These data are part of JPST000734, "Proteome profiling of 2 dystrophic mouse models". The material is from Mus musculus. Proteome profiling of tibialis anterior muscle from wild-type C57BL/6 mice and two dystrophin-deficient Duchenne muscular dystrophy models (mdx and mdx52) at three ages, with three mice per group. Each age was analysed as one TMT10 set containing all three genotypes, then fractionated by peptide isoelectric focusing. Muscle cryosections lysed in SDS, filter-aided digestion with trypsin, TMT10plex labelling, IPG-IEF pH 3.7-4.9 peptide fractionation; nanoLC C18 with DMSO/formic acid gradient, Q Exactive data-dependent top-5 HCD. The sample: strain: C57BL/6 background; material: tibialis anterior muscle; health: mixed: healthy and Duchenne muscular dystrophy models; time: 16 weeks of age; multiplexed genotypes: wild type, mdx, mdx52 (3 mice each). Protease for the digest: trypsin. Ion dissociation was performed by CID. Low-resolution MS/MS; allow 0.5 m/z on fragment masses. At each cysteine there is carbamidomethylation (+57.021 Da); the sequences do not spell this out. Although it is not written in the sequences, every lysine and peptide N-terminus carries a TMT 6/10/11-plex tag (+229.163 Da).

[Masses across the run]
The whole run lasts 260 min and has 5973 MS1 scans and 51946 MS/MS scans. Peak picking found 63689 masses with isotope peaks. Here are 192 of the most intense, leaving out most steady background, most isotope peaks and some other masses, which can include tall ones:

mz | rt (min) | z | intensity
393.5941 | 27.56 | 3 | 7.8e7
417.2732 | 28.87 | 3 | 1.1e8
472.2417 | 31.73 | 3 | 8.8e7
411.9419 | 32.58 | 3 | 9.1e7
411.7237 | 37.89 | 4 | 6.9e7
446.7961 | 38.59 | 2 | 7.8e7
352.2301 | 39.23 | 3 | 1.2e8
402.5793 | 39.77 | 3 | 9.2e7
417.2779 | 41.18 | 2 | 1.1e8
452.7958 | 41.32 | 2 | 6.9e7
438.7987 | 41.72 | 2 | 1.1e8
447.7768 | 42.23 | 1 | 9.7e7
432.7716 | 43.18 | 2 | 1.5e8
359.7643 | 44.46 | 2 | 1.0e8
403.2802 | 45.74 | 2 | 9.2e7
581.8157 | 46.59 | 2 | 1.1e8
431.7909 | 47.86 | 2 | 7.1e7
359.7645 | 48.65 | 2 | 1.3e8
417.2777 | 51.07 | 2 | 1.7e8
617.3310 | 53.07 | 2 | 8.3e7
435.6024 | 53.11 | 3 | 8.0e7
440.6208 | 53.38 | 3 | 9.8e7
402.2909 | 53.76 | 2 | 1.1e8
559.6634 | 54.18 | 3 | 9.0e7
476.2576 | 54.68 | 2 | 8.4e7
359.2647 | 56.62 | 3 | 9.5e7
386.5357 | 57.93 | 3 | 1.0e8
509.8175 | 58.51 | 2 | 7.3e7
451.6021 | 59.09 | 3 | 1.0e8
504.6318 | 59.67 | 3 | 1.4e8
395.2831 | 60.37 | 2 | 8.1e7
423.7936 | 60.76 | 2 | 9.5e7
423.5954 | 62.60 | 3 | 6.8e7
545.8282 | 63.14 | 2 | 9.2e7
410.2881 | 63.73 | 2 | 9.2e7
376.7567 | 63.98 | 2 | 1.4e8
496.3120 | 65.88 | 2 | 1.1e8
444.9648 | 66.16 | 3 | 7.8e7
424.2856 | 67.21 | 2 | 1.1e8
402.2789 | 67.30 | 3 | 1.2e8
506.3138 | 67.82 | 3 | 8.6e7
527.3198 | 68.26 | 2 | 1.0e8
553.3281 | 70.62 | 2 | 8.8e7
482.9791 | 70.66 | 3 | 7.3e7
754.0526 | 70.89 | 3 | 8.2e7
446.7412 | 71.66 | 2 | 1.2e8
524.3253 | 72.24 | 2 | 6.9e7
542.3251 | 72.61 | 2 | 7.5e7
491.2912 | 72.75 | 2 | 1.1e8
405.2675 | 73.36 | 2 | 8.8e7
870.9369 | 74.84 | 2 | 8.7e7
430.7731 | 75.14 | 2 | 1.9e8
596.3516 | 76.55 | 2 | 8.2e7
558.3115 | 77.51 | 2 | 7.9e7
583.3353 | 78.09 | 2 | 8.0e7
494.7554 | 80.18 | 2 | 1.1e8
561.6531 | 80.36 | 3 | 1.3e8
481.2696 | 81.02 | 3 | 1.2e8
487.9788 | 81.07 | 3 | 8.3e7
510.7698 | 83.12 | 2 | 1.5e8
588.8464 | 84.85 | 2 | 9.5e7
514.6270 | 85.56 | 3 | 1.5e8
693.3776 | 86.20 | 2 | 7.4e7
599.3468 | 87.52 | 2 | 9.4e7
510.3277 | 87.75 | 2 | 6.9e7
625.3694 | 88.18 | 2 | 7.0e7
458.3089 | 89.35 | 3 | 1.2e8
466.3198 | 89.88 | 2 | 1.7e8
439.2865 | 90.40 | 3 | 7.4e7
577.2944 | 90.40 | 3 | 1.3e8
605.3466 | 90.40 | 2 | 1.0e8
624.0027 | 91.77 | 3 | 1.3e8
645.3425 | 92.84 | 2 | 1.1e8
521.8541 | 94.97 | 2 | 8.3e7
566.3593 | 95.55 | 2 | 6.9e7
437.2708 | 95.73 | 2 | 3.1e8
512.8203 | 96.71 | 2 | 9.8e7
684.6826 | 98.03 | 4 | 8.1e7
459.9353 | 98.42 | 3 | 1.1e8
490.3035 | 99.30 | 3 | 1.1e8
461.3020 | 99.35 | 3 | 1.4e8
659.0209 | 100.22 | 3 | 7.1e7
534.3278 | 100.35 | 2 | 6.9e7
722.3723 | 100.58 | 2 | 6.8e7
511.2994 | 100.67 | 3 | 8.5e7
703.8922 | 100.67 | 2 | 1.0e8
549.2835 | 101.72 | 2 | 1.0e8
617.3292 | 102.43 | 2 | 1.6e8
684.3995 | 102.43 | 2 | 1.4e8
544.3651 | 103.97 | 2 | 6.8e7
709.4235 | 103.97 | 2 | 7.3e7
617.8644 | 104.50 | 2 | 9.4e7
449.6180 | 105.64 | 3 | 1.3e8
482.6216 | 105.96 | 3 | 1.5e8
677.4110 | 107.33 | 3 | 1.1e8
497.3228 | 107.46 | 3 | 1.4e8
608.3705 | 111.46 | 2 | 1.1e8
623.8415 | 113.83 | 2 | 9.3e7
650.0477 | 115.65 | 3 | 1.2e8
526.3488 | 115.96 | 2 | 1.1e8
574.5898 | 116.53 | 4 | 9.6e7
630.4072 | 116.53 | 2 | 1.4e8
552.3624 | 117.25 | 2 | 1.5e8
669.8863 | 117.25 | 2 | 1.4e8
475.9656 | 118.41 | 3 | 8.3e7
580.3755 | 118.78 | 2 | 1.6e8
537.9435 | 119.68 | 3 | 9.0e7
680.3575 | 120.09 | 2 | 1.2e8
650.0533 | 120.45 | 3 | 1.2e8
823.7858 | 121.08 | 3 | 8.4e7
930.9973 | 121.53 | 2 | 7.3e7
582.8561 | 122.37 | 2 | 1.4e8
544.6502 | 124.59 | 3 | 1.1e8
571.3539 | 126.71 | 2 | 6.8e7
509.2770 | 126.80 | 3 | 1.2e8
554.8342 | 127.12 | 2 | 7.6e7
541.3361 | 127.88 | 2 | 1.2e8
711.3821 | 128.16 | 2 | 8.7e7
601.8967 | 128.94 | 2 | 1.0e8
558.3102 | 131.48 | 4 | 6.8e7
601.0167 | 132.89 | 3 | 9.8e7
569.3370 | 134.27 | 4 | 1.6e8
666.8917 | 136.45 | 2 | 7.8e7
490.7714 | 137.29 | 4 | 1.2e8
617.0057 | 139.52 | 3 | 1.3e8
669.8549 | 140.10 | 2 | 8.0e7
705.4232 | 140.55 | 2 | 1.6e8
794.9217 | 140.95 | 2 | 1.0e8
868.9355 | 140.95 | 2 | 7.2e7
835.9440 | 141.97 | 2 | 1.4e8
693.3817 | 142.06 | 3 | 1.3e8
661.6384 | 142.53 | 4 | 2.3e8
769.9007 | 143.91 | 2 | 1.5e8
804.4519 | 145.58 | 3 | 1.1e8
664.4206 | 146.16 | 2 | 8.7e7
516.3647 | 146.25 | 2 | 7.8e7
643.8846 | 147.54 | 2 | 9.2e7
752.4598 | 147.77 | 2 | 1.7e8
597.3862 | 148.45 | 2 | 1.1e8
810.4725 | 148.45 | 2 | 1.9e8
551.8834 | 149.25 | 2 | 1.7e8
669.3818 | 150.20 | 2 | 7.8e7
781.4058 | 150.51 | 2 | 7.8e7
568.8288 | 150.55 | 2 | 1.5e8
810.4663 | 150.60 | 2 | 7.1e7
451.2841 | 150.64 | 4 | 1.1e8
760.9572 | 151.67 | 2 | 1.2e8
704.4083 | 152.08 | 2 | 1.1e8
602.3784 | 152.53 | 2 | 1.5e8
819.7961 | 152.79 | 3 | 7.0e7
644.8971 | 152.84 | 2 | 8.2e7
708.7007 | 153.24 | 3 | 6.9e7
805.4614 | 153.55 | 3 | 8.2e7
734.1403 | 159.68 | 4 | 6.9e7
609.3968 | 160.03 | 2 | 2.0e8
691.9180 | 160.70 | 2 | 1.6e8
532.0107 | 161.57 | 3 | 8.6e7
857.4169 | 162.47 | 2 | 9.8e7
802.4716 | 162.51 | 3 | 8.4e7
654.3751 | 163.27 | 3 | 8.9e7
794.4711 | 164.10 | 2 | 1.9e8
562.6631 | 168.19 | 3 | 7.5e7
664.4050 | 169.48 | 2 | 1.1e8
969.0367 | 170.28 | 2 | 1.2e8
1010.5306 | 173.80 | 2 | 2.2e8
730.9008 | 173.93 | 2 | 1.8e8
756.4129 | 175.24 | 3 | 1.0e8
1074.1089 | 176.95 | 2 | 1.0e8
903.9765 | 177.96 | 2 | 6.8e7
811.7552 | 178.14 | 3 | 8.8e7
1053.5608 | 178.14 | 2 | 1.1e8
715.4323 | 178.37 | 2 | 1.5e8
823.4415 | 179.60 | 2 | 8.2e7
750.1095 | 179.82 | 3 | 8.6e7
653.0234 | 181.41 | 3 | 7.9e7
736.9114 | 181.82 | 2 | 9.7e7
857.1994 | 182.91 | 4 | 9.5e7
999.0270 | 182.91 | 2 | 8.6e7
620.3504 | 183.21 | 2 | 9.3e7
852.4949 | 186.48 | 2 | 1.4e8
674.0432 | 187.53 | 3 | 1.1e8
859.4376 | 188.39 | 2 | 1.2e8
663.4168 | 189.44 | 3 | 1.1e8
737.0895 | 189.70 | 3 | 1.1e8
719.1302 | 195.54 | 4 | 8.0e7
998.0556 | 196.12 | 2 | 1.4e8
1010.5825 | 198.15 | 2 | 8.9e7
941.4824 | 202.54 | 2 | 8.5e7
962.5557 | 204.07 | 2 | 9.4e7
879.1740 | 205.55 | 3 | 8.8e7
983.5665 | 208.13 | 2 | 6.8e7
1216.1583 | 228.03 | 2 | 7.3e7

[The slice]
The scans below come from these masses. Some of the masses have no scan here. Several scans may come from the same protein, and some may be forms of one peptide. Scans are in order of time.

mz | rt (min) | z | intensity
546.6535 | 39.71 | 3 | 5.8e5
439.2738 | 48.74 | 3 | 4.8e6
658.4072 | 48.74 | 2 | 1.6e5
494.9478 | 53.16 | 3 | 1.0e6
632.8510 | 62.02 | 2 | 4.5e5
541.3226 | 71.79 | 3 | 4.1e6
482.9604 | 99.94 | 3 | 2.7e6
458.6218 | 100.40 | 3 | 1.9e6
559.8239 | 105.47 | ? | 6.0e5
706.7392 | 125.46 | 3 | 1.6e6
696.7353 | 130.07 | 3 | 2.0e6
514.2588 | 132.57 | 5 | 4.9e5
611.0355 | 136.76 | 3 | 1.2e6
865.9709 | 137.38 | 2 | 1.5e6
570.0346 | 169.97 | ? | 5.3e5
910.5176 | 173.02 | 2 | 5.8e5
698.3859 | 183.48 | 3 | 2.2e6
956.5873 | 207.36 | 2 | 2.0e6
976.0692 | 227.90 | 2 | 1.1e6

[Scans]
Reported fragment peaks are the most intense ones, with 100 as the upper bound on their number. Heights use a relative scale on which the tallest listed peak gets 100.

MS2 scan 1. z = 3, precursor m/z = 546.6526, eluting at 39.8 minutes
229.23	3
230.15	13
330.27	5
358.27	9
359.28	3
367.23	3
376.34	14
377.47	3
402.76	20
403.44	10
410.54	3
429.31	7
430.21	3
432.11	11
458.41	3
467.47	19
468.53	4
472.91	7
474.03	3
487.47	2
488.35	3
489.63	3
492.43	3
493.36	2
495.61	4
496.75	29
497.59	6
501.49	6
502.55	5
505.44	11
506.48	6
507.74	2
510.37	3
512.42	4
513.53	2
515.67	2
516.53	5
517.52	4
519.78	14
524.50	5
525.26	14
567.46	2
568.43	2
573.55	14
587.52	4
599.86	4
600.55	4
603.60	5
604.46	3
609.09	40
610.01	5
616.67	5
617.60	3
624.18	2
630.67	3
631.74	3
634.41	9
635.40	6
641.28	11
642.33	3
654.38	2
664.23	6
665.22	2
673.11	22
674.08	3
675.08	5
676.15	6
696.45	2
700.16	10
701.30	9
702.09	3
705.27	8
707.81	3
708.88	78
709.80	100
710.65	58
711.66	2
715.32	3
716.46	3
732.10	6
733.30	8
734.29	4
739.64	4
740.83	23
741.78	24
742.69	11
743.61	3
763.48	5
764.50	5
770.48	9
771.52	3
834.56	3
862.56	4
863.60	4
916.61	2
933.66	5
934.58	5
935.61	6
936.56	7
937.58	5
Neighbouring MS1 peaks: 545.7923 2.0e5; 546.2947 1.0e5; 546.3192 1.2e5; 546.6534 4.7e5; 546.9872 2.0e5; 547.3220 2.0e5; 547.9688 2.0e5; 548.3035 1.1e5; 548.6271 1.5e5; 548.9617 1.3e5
Matches:
  QAM(ox)EEAKK: 0.90
From: Nebulin (Neb, A0A571BF58)
Marked peaks:
* 358.27 = b1
* 376.34 = y1
* 377.47 = y1 isotope
* 402.76 = y3^2
* 429.31 = b2
* 430.21 = b2 isotope
* 467.47 = y4^2
* 641.28 = y7^2
* 705.27 = b4
* 933.66 = y4

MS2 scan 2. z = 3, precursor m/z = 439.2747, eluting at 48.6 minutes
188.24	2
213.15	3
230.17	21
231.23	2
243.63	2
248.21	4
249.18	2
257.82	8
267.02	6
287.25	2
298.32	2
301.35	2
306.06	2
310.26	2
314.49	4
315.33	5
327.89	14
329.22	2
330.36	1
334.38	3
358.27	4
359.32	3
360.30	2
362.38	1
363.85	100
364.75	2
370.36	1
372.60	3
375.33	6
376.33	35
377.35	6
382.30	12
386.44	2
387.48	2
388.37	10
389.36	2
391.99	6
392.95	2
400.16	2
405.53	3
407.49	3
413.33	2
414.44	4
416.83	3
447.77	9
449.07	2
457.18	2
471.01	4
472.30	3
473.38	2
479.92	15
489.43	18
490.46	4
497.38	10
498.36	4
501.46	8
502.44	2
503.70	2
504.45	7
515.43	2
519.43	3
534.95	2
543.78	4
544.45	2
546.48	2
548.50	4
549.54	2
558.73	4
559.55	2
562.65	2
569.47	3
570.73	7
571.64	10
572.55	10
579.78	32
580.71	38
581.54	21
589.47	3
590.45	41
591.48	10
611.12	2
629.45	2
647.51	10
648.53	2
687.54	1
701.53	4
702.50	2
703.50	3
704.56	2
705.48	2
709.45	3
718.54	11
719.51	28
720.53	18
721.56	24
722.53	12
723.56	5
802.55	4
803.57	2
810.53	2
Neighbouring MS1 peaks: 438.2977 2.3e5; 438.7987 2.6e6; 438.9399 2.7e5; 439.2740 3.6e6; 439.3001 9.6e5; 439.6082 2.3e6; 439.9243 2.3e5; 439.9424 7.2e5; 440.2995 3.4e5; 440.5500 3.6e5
Matches:
  QRPDTLK: 0.99
From: Nebulin (Neb, A0A571BF58)
Marked peaks:
* 257.82 = b2^2
* 363.85 = b4^2
* 376.33 = y1
* 377.35 = y1 isotope
* 479.92 = y6^2
* 489.43 = y2
* 490.46 = y2 isotope
* 497.38 = b2-17
* 498.36 = b2-17 isotope
* 590.45 = y3
* 591.48 = y3 isotope
* 705.48 = y4
* 802.55 = y5
* 803.57 = y5 isotope

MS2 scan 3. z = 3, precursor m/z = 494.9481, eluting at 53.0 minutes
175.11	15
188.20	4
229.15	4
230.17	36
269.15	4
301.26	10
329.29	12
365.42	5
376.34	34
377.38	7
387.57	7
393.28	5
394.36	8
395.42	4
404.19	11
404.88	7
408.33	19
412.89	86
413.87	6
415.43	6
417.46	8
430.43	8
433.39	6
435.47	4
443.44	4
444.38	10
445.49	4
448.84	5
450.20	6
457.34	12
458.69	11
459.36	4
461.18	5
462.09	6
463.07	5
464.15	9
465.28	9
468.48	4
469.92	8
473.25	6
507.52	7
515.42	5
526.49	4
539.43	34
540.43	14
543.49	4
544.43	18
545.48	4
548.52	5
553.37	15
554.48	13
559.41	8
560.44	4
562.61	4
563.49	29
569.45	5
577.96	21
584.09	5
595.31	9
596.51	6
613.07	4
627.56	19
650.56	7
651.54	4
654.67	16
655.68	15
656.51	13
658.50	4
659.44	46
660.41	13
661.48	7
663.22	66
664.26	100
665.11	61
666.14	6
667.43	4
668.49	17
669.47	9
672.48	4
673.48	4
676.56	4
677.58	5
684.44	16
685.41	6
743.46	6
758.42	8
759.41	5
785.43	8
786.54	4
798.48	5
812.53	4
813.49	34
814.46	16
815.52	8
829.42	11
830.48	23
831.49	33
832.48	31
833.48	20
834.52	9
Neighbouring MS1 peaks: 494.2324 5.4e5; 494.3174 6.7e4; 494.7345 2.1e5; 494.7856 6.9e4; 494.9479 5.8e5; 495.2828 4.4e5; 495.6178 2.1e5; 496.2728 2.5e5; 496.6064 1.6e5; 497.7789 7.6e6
Matches:
  VQSDREYK: 0.99
From: Nebulin (Neb, A0A571BF58)
Marked peaks:
* 301.26 = a1
* 329.29 = b1
* 376.34 = y1
* 377.38 = y1 isotope
* 408.33 = b5^2
* 412.89 = y4^2
* 457.34 = b2
* 539.43 = y2
* 540.43 = y2 isotope
* 544.43 = b3
* 545.48 = b3 isotope
* 577.96 = y7^2
* 659.44 = b4
* 660.41 = b4 isotope
* 668.49 = y3
* 669.47 = y3 isotope

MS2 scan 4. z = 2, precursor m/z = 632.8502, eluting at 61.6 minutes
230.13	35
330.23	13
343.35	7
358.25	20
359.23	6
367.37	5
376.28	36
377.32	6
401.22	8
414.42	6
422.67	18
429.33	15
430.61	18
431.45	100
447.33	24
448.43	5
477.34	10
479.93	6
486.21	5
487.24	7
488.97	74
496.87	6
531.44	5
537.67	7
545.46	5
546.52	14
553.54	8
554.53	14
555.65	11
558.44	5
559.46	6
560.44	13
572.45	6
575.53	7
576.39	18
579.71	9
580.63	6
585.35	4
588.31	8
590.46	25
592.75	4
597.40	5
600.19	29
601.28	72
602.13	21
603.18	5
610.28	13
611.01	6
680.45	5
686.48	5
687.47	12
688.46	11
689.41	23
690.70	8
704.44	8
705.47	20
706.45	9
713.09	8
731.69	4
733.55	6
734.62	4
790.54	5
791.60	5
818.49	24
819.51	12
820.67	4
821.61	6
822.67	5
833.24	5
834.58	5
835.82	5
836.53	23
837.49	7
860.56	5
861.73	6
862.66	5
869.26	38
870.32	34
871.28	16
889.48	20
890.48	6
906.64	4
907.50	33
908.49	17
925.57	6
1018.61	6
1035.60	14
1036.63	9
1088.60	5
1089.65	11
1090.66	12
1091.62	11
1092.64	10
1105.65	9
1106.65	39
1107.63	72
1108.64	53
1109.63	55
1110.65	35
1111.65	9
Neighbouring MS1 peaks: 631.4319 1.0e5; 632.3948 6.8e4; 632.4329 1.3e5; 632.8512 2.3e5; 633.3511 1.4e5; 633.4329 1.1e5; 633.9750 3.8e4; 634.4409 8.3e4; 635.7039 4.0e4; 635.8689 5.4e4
Against scan 1, this peptide measures about 373.25 Da lighter. Recurring here: scan 1's b1, b2 and y1.
Matches:
  QAMEEAK: 0.99
From: Nebulin (Neb, A0A571BF58)
Marked peaks:
* 330.23 = a1
* 358.25 = b1
* 376.28 = y1
* 377.32 = y1 isotope
* 401.22 = a2
* 429.33 = b2
* 447.33 = y2
* 448.43 = y2 isotope
* 558.44 = y3-18
* 559.46 = y3-17
* 560.44 = b3
* 576.39 = y3
* 687.47 = y4-18
* 689.41 = b4
* 705.47 = y4
* 706.45 = y4 isotope
* 818.49 = b5
* 819.51 = b5 isotope
* 836.53 = y5
* 837.49 = y5 isotope
* 889.48 = b6
* 907.50 = y6
* 908.49 = y6 isotope

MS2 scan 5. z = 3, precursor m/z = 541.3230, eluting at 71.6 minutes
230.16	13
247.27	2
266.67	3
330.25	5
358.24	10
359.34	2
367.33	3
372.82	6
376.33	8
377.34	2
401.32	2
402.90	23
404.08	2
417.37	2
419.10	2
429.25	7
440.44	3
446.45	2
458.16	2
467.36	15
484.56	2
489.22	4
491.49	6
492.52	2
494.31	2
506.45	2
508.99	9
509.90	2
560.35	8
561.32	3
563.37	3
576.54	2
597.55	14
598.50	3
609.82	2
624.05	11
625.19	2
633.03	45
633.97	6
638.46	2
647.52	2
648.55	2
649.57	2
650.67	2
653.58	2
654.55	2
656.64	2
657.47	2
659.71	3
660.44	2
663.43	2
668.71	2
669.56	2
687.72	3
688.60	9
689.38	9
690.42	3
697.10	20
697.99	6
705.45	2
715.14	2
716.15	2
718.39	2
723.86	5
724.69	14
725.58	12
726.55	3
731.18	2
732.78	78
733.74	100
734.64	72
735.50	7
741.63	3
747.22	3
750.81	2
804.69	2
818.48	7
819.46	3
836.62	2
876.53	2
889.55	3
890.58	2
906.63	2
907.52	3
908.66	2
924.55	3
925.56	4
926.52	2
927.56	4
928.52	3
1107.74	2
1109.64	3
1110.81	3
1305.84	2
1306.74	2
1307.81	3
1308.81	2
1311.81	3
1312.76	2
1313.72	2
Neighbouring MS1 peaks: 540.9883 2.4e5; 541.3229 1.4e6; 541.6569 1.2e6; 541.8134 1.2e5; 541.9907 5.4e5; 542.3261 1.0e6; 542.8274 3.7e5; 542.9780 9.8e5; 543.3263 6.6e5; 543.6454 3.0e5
Compared with scan 1, this peptide measures about 15.99 Da lighter. The peaks in common include scan 1's b1, b2, y1, y3^2 and y4^2. Shifted by that mass, divided by the ion's charge: that scan's b4 to 689.38, y7^2 to 633.03.
Matches:
  QAMEEAKK: 0.99
From: Nebulin (Neb, A0A571BF58)
Marked peaks:
* 330.25 = a1
* 358.24 = b1
* 359.34 = b1 isotope
* 367.33 = y2^2
* 376.33 = y1
* 377.34 = y1 isotope
* 402.90 = y3^2
* 429.25 = b2
* 467.36 = y4^2
* 560.35 = b3
* 561.32 = b3 isotope
* 597.55 = y6^2
* 624.05 = b7^2 or y7-18^2
* 633.03 = y7^2
* 689.38 = b4
* 690.42 = b4 isotope
* 733.74 = y2
* 818.48 = b5
* 819.46 = b5 isotope
* 889.55 = b6

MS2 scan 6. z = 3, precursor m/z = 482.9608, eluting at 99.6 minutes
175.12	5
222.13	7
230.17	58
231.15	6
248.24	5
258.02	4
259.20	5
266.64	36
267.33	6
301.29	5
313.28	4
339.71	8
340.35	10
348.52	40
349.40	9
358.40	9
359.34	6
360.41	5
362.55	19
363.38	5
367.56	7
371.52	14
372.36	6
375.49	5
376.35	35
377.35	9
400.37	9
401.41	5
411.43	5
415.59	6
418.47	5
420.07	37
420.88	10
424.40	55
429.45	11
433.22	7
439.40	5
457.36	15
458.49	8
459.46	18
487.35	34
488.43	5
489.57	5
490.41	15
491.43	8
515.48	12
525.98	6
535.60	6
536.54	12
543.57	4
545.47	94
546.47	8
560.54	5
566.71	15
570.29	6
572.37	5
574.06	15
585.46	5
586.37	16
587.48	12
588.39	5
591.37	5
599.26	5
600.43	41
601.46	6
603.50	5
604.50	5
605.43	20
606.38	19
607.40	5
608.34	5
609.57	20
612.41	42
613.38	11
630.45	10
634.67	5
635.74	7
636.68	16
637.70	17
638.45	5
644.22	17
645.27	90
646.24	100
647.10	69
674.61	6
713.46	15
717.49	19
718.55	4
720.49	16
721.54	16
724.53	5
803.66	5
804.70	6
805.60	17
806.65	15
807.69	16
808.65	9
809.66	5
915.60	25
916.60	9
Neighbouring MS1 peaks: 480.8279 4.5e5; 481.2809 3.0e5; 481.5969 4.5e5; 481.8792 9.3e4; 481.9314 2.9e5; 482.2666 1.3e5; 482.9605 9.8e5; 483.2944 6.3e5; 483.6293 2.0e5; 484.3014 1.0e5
Matches:
  AGEILSDRK: 0.99
From: Nebulin (Neb, A0A571BF58)
Marked peaks:
* 301.29 = b1
* 340.35 = b2-18
* 348.52 = b5-18^2
* 376.35 = y1
* 377.35 = y1 isotope
* 424.40 = y5^2
* 487.35 = b3
* 488.43 = b3 isotope
* 536.54 = b8^2 or y7-18^2
* 545.47 = y7^2
* 574.06 = y8^2
* 600.43 = b4
* 601.46 = b4 isotope
* 630.45 = y3-17
* 713.46 = b5
* 717.49 = y4-17
* 718.55 = y4-17 isotope
* 915.60 = b7
* 916.60 = b7 isotope

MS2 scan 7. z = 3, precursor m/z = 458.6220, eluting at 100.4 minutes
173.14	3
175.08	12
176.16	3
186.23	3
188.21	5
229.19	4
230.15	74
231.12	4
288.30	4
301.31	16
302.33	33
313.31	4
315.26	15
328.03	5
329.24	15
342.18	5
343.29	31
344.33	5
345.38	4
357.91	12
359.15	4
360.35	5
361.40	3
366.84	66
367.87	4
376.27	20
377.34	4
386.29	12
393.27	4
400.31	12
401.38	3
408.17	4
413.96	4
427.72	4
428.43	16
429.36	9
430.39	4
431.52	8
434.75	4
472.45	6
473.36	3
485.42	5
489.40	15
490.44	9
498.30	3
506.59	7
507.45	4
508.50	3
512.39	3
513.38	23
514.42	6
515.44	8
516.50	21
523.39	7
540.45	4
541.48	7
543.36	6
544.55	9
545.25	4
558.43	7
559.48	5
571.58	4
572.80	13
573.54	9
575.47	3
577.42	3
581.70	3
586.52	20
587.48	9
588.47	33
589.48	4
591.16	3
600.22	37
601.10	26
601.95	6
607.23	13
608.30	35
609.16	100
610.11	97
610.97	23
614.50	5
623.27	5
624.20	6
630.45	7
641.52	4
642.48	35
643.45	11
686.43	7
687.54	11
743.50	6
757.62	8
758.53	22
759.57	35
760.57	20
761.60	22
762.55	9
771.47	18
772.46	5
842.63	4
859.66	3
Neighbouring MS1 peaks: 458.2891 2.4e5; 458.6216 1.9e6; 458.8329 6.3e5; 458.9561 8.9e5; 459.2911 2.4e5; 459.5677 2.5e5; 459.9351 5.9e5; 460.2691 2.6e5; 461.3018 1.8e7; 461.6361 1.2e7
Matches:
  LGLEEAKR: 0.99
From: Nebulin (Neb, A0A571BF58)
Marked peaks:
* 175.08 = y1
* 302.33 = y3^2
* 315.26 = a1
* 343.29 = b1
* 357.91 = y4-18^2
* 366.84 = y4^2
* 386.29 = b5^2
* 400.31 = b2
* 401.38 = b2 isotope
* 485.42 = a3
* 513.38 = b3
* 516.50 = y7^2
* 600.22 = b7^2
* 642.48 = b4
* 643.45 = b4 isotope
* 771.47 = b5
* 772.46 = b5 isotope
* 842.63 = b6

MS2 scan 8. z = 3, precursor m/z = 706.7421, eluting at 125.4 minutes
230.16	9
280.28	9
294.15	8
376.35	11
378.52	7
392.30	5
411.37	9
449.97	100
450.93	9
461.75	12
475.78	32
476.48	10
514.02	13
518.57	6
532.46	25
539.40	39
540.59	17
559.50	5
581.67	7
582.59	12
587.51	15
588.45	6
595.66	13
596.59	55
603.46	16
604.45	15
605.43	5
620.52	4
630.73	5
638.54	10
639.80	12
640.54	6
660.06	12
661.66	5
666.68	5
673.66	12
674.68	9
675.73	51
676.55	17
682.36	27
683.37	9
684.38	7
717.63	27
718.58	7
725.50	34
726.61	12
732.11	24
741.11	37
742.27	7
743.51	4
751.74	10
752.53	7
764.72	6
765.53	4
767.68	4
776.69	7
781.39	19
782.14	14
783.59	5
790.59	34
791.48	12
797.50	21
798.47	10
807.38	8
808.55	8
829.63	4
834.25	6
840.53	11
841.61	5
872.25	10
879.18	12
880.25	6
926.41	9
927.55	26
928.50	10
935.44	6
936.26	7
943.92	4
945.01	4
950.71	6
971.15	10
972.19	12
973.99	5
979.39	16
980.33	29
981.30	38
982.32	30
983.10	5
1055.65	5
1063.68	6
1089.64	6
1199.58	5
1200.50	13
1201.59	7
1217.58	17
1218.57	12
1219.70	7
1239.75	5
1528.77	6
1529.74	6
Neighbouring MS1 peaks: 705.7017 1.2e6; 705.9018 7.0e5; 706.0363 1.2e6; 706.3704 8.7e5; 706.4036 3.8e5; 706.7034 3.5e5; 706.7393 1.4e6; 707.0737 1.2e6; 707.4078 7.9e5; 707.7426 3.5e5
Matches:
  KAYELQSDSVYK: 0.99
From: Nebulin (Neb, A0A571BF58)
Marked peaks:
* 376.35 = y1
* 411.37 = b3^2
* 475.78 = b4^2
* 532.46 = b5^2
* 539.40 = y2
* 540.59 = y2 isotope
* 559.50 = a1
* 587.51 = b1
* 588.45 = b1 isotope
* 596.59 = b6^2
* 620.52 = y3-18
* 638.54 = y3
* 639.80 = b7^2
* 725.50 = y4
* 726.61 = y4 isotope
* 732.11 = b9-18^2
* 741.11 = b9^2
* 790.59 = b10^2
* 840.53 = y5
* 841.61 = y5 isotope
* 872.25 = b11^2
* 927.55 = y6
* 928.50 = y6 isotope
* 950.71 = b4
* 1055.65 = y7
* 1063.68 = b5

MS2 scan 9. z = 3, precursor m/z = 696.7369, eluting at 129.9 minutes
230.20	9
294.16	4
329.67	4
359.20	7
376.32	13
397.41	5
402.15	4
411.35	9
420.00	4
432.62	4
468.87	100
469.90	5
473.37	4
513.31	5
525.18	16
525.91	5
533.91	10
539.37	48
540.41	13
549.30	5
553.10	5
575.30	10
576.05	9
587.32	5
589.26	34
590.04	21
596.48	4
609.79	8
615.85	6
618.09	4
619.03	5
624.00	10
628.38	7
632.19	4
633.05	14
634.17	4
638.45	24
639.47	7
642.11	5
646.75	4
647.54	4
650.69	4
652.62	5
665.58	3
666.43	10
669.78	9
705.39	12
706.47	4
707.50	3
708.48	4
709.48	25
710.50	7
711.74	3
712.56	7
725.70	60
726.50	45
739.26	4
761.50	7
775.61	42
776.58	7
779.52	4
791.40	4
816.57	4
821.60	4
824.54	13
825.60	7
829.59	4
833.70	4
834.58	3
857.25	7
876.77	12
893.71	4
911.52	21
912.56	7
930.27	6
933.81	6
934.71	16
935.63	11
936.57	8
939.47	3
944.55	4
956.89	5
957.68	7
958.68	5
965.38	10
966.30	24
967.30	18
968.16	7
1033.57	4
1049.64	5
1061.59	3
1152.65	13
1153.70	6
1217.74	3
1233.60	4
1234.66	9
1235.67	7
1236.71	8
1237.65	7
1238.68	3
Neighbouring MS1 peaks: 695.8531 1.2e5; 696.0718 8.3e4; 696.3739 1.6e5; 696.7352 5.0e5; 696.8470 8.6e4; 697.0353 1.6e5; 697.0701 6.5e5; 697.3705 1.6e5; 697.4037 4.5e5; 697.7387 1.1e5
Matches:
  KAYDLQSDAVYK: 0.99
From: Nebulin (Neb, A0A571BF58)
Marked peaks:
* 376.32 = y1
* 411.35 = b3^2
* 468.87 = b4^2
* 539.37 = y2
* 540.41 = y2 isotope
* 589.26 = b6^2
* 624.00 = b7-18^2
* 633.05 = b7^2
* 638.45 = y3
* 639.47 = y3 isotope
* 709.48 = y4
* 710.50 = y4 isotope
* 725.70 = b9^2
* 775.61 = b10^2
* 821.60 = b3
* 824.54 = y5
* 825.60 = y5 isotope
* 911.52 = y6
* 912.56 = y6 isotope
* 1049.64 = b5
* 1152.65 = y8
* 1153.70 = y8 isotope

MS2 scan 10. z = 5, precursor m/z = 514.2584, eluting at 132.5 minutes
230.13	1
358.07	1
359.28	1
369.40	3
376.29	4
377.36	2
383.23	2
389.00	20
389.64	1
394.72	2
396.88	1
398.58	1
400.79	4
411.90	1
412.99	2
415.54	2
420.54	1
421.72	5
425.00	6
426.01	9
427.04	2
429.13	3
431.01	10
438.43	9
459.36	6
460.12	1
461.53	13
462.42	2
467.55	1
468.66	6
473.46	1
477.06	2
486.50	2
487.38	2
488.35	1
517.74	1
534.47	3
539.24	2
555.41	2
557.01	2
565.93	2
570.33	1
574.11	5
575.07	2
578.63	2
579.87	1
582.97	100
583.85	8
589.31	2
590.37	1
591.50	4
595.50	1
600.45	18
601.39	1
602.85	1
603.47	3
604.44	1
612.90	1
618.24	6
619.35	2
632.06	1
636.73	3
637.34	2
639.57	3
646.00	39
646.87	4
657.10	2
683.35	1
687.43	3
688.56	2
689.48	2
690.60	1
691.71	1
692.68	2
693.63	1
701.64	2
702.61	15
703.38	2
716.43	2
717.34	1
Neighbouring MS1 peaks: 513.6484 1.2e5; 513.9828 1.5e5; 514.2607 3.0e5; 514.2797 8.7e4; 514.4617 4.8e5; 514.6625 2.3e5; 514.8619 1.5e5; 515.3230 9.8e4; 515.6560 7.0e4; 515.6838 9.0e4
Matches:
  HPLHEWTCLPDQNDVIHAR: 0.65
From: Nebulin (Neb, A0A571BF58), if the peptide is right
Marked peaks:
* 383.23 = y3
* 389.00 = y10^3
* 534.47 = y9^2
* 582.97 = y10^2
* 639.57 = y11^2
* 646.00 = b8^2
* 702.61 = b9^2

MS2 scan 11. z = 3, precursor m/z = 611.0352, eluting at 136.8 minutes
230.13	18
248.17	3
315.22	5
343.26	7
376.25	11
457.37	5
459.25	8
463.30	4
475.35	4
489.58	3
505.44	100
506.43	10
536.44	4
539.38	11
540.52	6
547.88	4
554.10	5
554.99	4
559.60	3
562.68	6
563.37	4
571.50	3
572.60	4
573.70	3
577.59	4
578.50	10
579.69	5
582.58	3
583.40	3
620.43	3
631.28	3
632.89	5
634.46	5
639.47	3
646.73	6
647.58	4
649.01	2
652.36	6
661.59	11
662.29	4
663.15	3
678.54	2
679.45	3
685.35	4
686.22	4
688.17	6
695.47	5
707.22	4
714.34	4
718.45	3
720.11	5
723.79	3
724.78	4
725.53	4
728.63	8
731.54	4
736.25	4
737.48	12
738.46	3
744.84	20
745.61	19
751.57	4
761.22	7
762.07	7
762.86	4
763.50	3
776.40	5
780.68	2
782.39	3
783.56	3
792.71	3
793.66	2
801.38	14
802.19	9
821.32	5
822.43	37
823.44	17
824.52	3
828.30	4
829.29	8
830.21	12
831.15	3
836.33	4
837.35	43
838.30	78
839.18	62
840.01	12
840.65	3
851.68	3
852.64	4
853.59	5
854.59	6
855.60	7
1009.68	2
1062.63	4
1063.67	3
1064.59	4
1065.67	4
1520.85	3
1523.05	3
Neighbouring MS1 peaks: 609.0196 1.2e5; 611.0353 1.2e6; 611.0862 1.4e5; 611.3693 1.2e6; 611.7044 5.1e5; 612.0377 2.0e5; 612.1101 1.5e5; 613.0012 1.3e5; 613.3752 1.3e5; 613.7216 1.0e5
Matches:
  INYSDKLYK: 0.99
From: Nebulin (Neb, A0A571BF58)
Marked peaks:
* 315.22 = a1
* 343.26 = b1
* 376.25 = y1
* 457.37 = b2
* 505.44 = y4^2
* 539.38 = y2
* 620.43 = b3
* 652.36 = y3
* 744.84 = y8^2
* 822.43 = b5
* 823.44 = b5 isotope
* 1009.68 = y4

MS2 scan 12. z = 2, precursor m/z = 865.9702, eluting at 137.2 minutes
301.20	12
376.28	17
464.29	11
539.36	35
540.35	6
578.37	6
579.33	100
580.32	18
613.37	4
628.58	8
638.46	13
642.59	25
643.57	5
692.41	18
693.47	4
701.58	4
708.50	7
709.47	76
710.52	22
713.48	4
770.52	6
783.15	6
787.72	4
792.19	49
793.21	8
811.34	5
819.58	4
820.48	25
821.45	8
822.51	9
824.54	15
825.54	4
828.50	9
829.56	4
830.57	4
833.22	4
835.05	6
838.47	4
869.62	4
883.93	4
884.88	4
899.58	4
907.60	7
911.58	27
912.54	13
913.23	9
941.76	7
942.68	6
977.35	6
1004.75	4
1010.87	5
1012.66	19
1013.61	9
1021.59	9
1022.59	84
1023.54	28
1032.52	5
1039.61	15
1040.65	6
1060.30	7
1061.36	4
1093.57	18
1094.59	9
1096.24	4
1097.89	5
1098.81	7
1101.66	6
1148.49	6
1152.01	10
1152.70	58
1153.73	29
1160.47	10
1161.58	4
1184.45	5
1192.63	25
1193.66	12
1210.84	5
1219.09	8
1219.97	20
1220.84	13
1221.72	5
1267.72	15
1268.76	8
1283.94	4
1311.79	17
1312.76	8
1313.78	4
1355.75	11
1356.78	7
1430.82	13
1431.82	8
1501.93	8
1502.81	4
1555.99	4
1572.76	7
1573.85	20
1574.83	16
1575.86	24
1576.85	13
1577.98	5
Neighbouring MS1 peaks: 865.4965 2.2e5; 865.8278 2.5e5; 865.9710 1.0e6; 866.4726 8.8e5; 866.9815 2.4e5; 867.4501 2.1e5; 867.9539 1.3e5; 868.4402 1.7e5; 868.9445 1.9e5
Relative to scan 9, the neutral mass is about 357.26 Da lighter. The peaks in common include scan 9's y1, y2, y3, y4, y5, y6 and y8. Shifted by that mass: scan 9's b3 to 464.29 (b2 here), b5 to 692.41 (b4 here).
Matches:
  AYDLQSDAVYK: 0.99
From: Nebulin (Neb, A0A571BF58)
Marked peaks:
* 301.20 = b1
* 376.28 = y1
* 464.29 = b2
* 539.36 = y2
* 540.35 = y2 isotope
* 579.33 = b3
* 580.32 = b3 isotope
* 638.46 = y3
* 692.41 = b4
* 693.47 = b4 isotope
* 709.47 = y4
* 710.52 = y4 isotope
* 820.48 = b5
* 821.45 = b5 isotope
* 824.54 = y5
* 825.54 = y5 isotope
* 907.60 = b6
* 911.58 = y6
* 912.54 = y6 isotope
* 1021.59 = y7-18
* 1022.59 = b7
* 1023.54 = b7 isotope
* 1039.61 = y7
* 1040.65 = y7 isotope
* 1093.57 = b8
* 1094.59 = b8 isotope
* 1152.70 = y8
* 1153.73 = y8 isotope
* 1192.63 = b9
* 1193.66 = b9 isotope
* 1267.72 = y9
* 1268.76 = y9 isotope
* 1355.75 = b10
* 1356.78 = b10 isotope
* 1430.82 = y10
* 1431.82 = y10 isotope

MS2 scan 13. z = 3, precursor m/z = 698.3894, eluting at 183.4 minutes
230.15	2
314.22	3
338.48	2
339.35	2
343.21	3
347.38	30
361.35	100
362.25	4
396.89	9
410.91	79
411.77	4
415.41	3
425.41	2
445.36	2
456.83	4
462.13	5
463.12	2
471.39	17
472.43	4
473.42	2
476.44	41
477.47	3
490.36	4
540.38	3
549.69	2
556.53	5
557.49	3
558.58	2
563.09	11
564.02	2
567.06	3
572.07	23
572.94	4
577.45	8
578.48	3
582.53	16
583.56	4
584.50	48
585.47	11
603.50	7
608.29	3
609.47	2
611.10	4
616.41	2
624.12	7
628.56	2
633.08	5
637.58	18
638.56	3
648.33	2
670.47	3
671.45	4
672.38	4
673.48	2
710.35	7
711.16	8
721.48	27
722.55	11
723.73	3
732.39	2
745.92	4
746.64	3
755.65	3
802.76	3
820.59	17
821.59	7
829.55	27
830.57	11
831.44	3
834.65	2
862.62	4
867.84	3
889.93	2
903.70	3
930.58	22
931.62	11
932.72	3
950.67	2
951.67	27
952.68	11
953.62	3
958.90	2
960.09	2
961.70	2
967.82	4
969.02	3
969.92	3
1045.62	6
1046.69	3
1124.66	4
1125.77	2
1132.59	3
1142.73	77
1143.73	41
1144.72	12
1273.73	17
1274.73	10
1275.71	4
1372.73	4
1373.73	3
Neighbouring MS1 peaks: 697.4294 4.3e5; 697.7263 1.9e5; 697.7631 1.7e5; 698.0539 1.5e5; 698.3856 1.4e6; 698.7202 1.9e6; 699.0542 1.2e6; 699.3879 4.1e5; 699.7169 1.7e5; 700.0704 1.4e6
Matches:
  IQIHVMPDTPEIMLAR: 0.99
From: Nebulin (Neb, A0A571BF58)
Marked peaks:
* 361.35 = b4^2
* 410.91 = b5^2
* 471.39 = b2
* 476.44 = b6^2
* 490.36 = y4
* 556.53 = a3
* 563.09 = y10-18^2
* 572.07 = y10^2
* 582.53 = b8^2
* 584.50 = b3
* 603.50 = y5
* 633.08 = b9^2
* 637.58 = y11^2
* 721.48 = b4
* 722.55 = b4 isotope
* 732.39 = y6
* 755.65 = y13^2
* 820.59 = b5
* 821.59 = b5 isotope
* 829.55 = y7
* 830.57 = y7 isotope
* 930.58 = y8
* 931.62 = y8 isotope
* 951.67 = b6
* 952.68 = b6 isotope
* 1045.62 = y9
* 1046.69 = y9 isotope
* 1124.66 = y10-18
* 1125.77 = y10-18 isotope
* 1142.73 = y10
* 1143.73 = y10 isotope
* 1273.73 = y11
* 1274.73 = y11 isotope
* 1372.73 = y12
* 1373.73 = y12 isotope

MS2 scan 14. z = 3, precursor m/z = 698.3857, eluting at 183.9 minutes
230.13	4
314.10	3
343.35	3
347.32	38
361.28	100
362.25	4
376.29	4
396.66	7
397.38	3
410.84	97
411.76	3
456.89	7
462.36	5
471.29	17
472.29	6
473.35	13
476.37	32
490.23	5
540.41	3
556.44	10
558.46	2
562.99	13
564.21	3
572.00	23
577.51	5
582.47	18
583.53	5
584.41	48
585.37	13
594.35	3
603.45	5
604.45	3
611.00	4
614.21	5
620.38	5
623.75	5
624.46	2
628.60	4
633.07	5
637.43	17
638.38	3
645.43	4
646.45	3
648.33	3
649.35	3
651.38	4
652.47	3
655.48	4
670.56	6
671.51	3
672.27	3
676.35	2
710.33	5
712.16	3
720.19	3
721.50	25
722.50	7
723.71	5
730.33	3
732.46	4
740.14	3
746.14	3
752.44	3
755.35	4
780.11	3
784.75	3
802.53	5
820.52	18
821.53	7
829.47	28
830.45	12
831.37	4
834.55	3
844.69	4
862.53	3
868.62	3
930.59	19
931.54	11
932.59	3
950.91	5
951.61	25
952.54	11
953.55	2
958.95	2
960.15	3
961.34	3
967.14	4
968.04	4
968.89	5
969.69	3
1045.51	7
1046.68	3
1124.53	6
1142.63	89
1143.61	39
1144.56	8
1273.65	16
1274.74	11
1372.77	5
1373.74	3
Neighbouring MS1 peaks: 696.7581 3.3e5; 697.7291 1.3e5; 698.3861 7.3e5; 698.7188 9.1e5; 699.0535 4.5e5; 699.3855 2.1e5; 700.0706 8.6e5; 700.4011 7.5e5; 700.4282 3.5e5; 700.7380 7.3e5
Same precursor as scan 13 and at about the same time. The peaks in common include that scan's y8, y9, y10, y10^2, y11, y11^2, y12 and y13^2.
Matches:
  IQIHVMPDTPEIMLAR: 0.99
From: Nebulin (Neb, A0A571BF58)
Marked peaks:
* 343.35 = b1
* 361.28 = b4^2
* 410.84 = b5^2
* 471.29 = b2
* 473.35 = y4-17
* 476.37 = b6^2
* 490.23 = y4
* 556.44 = a3
* 562.99 = y10-18^2
* 572.00 = y10^2
* 582.47 = b8^2
* 584.41 = b3
* 603.45 = y5
* 637.43 = y11^2
* 721.50 = b4
* 722.50 = b4 isotope
* 732.46 = y6
* 755.35 = y13^2
* 820.52 = b5
* 821.53 = b5 isotope
* 829.47 = y7
* 830.45 = y7 isotope
* 930.59 = y8
* 931.54 = y8 isotope
* 951.61 = b6
* 952.54 = b6 isotope
* 960.15 = b15^2
* 1045.51 = y9
* 1046.68 = y9 isotope
* 1142.63 = y10
* 1143.61 = y10 isotope
* 1273.65 = y11
* 1274.74 = y11 isotope
* 1372.77 = y12
* 1373.74 = y12 isotope

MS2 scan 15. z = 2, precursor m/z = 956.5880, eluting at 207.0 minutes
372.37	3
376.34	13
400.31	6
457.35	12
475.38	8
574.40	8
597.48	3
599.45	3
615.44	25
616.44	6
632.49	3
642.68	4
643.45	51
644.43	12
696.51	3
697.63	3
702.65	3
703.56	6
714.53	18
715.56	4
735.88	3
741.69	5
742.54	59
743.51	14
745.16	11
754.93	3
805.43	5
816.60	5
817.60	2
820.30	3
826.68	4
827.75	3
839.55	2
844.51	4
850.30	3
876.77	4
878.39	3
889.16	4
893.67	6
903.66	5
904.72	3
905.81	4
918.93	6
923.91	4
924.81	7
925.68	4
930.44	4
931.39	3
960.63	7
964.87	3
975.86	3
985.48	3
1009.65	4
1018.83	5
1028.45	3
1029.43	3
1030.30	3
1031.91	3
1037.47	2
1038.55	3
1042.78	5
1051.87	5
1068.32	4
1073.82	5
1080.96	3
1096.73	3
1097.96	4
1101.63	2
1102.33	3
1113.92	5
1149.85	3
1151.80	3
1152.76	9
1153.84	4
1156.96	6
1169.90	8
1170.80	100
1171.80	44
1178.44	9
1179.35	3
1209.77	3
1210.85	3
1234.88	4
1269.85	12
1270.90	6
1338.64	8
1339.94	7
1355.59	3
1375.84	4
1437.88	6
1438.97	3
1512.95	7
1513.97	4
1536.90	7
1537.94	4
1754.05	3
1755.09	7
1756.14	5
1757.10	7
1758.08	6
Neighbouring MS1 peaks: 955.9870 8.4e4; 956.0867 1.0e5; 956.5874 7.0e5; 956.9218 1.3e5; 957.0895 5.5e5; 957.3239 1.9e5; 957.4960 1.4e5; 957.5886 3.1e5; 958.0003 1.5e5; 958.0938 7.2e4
Matches:
  GIGWVPIGSLEVVK: 0.99
From: Nebulin (Neb, A0A571BF58)
Marked peaks:
* 372.37 = a2
* 376.34 = y1
* 400.31 = b2
* 457.35 = b3
* 475.38 = y2
* 574.40 = y3
* 615.44 = a4
* 643.45 = b4
* 644.43 = b4 isotope
* 703.56 = y4
* 714.53 = a5
* 742.54 = b5
* 743.51 = b5 isotope
* 816.60 = y5
* 817.60 = y5 isotope
* 839.55 = b6
* 903.66 = y6
* 904.72 = y6 isotope
* 960.63 = y7
* 1009.65 = b8
* 1073.82 = y8
* 1096.73 = b9
* 1152.76 = y9-18
* 1170.80 = y9
* 1171.80 = y9 isotope
* 1209.77 = b10
* 1269.85 = y10
* 1270.90 = y10 isotope
* 1338.64 = b11
* 1512.95 = y12
* 1513.97 = y12 isotope
* 1536.90 = b13
* 1537.94 = b13 isotope

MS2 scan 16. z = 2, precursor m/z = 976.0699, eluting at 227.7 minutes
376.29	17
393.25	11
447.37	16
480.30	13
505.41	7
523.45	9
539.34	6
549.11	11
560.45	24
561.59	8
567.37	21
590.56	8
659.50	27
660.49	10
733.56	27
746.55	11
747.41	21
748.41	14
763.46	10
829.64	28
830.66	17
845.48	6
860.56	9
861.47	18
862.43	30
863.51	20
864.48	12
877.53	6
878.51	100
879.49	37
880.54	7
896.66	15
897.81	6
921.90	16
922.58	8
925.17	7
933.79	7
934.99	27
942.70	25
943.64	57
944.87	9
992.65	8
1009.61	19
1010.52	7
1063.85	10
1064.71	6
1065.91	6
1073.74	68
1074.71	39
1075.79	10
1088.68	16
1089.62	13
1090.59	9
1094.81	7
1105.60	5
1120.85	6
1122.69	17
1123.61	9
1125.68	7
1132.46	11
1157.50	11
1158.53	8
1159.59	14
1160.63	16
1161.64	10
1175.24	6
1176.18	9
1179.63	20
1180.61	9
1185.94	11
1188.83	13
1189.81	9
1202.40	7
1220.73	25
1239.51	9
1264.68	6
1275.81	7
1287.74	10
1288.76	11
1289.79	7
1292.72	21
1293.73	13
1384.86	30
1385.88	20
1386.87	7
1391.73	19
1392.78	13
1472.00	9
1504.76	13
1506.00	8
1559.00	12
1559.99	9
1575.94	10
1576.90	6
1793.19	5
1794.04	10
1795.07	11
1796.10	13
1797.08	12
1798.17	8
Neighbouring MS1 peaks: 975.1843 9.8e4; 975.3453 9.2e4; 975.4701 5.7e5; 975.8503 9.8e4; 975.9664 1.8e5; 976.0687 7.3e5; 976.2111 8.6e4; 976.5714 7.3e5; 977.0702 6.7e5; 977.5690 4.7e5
Matches:
  YSSPVDMLGIVLAK: 0.99
From: Nebulin (Neb, A0A571BF58)
Marked peaks:
* 376.29 = y1
* 393.25 = b1
* 447.37 = y2
* 480.30 = b2
* 539.34 = a3
* 560.45 = y3
* 561.59 = y3 isotope
* 567.37 = b3
* 659.50 = y4
* 660.49 = y4 isotope
* 763.46 = b5
* 829.64 = y6
* 830.66 = y6 isotope
* 860.56 = b6-18
* 878.51 = b6
* 879.49 = b6 isotope
* 942.70 = y7
* 1009.61 = b7
* 1010.52 = b7 isotope
* 1073.74 = y8
* 1074.71 = y8 isotope
* 1105.60 = b8-17
* 1122.69 = b8
* 1123.61 = b8 isotope
* 1179.63 = b9
* 1180.61 = b9 isotope
* 1188.83 = y9
* 1189.81 = y9 isotope
* 1264.68 = a10
* 1287.74 = y10
* 1292.72 = b10
* 1293.73 = b10 isotope
* 1384.86 = y11
* 1385.88 = y11 isotope
* 1391.73 = b11
* 1392.78 = b11 isotope
* 1472.00 = y12
* 1504.76 = b12
* 1559.00 = y13
* 1559.99 = y13 isotope
* 1575.94 = b13
* 1576.90 = b13 isotope

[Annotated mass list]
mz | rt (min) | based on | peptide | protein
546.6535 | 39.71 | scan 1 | QAM(ox)EEAKK | Neb
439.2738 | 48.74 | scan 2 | QRPDTLK | Neb
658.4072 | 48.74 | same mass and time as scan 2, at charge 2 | QRPDTLK | Neb
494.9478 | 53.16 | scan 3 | VQSDREYK | Neb
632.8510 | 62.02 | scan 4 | QAMEEAK | Neb
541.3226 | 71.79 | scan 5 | QAMEEAKK | Neb
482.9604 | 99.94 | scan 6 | AGEILSDRK | Neb
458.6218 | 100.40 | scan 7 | LGLEEAKR | Neb
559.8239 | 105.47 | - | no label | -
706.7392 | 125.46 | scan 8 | KAYELQSDSVYK | Neb
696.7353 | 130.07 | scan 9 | KAYDLQSDAVYK | Neb
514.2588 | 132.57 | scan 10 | HPLHEWTCLPDQNDVIHAR (uncertain) | Neb, if the peptide is right
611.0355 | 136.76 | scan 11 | INYSDKLYK | Neb
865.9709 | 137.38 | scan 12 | AYDLQSDAVYK | Neb
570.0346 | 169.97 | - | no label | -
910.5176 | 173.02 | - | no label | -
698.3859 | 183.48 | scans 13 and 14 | IQIHVMPDTPEIMLAR | Neb
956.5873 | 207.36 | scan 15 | GIGWVPIGSLEVVK | Neb
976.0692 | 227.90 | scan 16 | YSSPVDMLGIVLAK | Neb

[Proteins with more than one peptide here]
- Scans 1, 2, 3, 4, 5, 6, 7, 8, 9, 11, 12, 13, 14, 15 and 16: 13 peptides of Nebulin (Neb, A0A571BF58). These scans cover residues 2755-2762, 3213-3228, 3484-3491, 3550-3557, 3567-3580, 3631-3644, 3659-3665, 3718-3726, 3855-3866, 3891-3899 and 4098-4109 of its 7523 residues. Scan 10 may belong here too.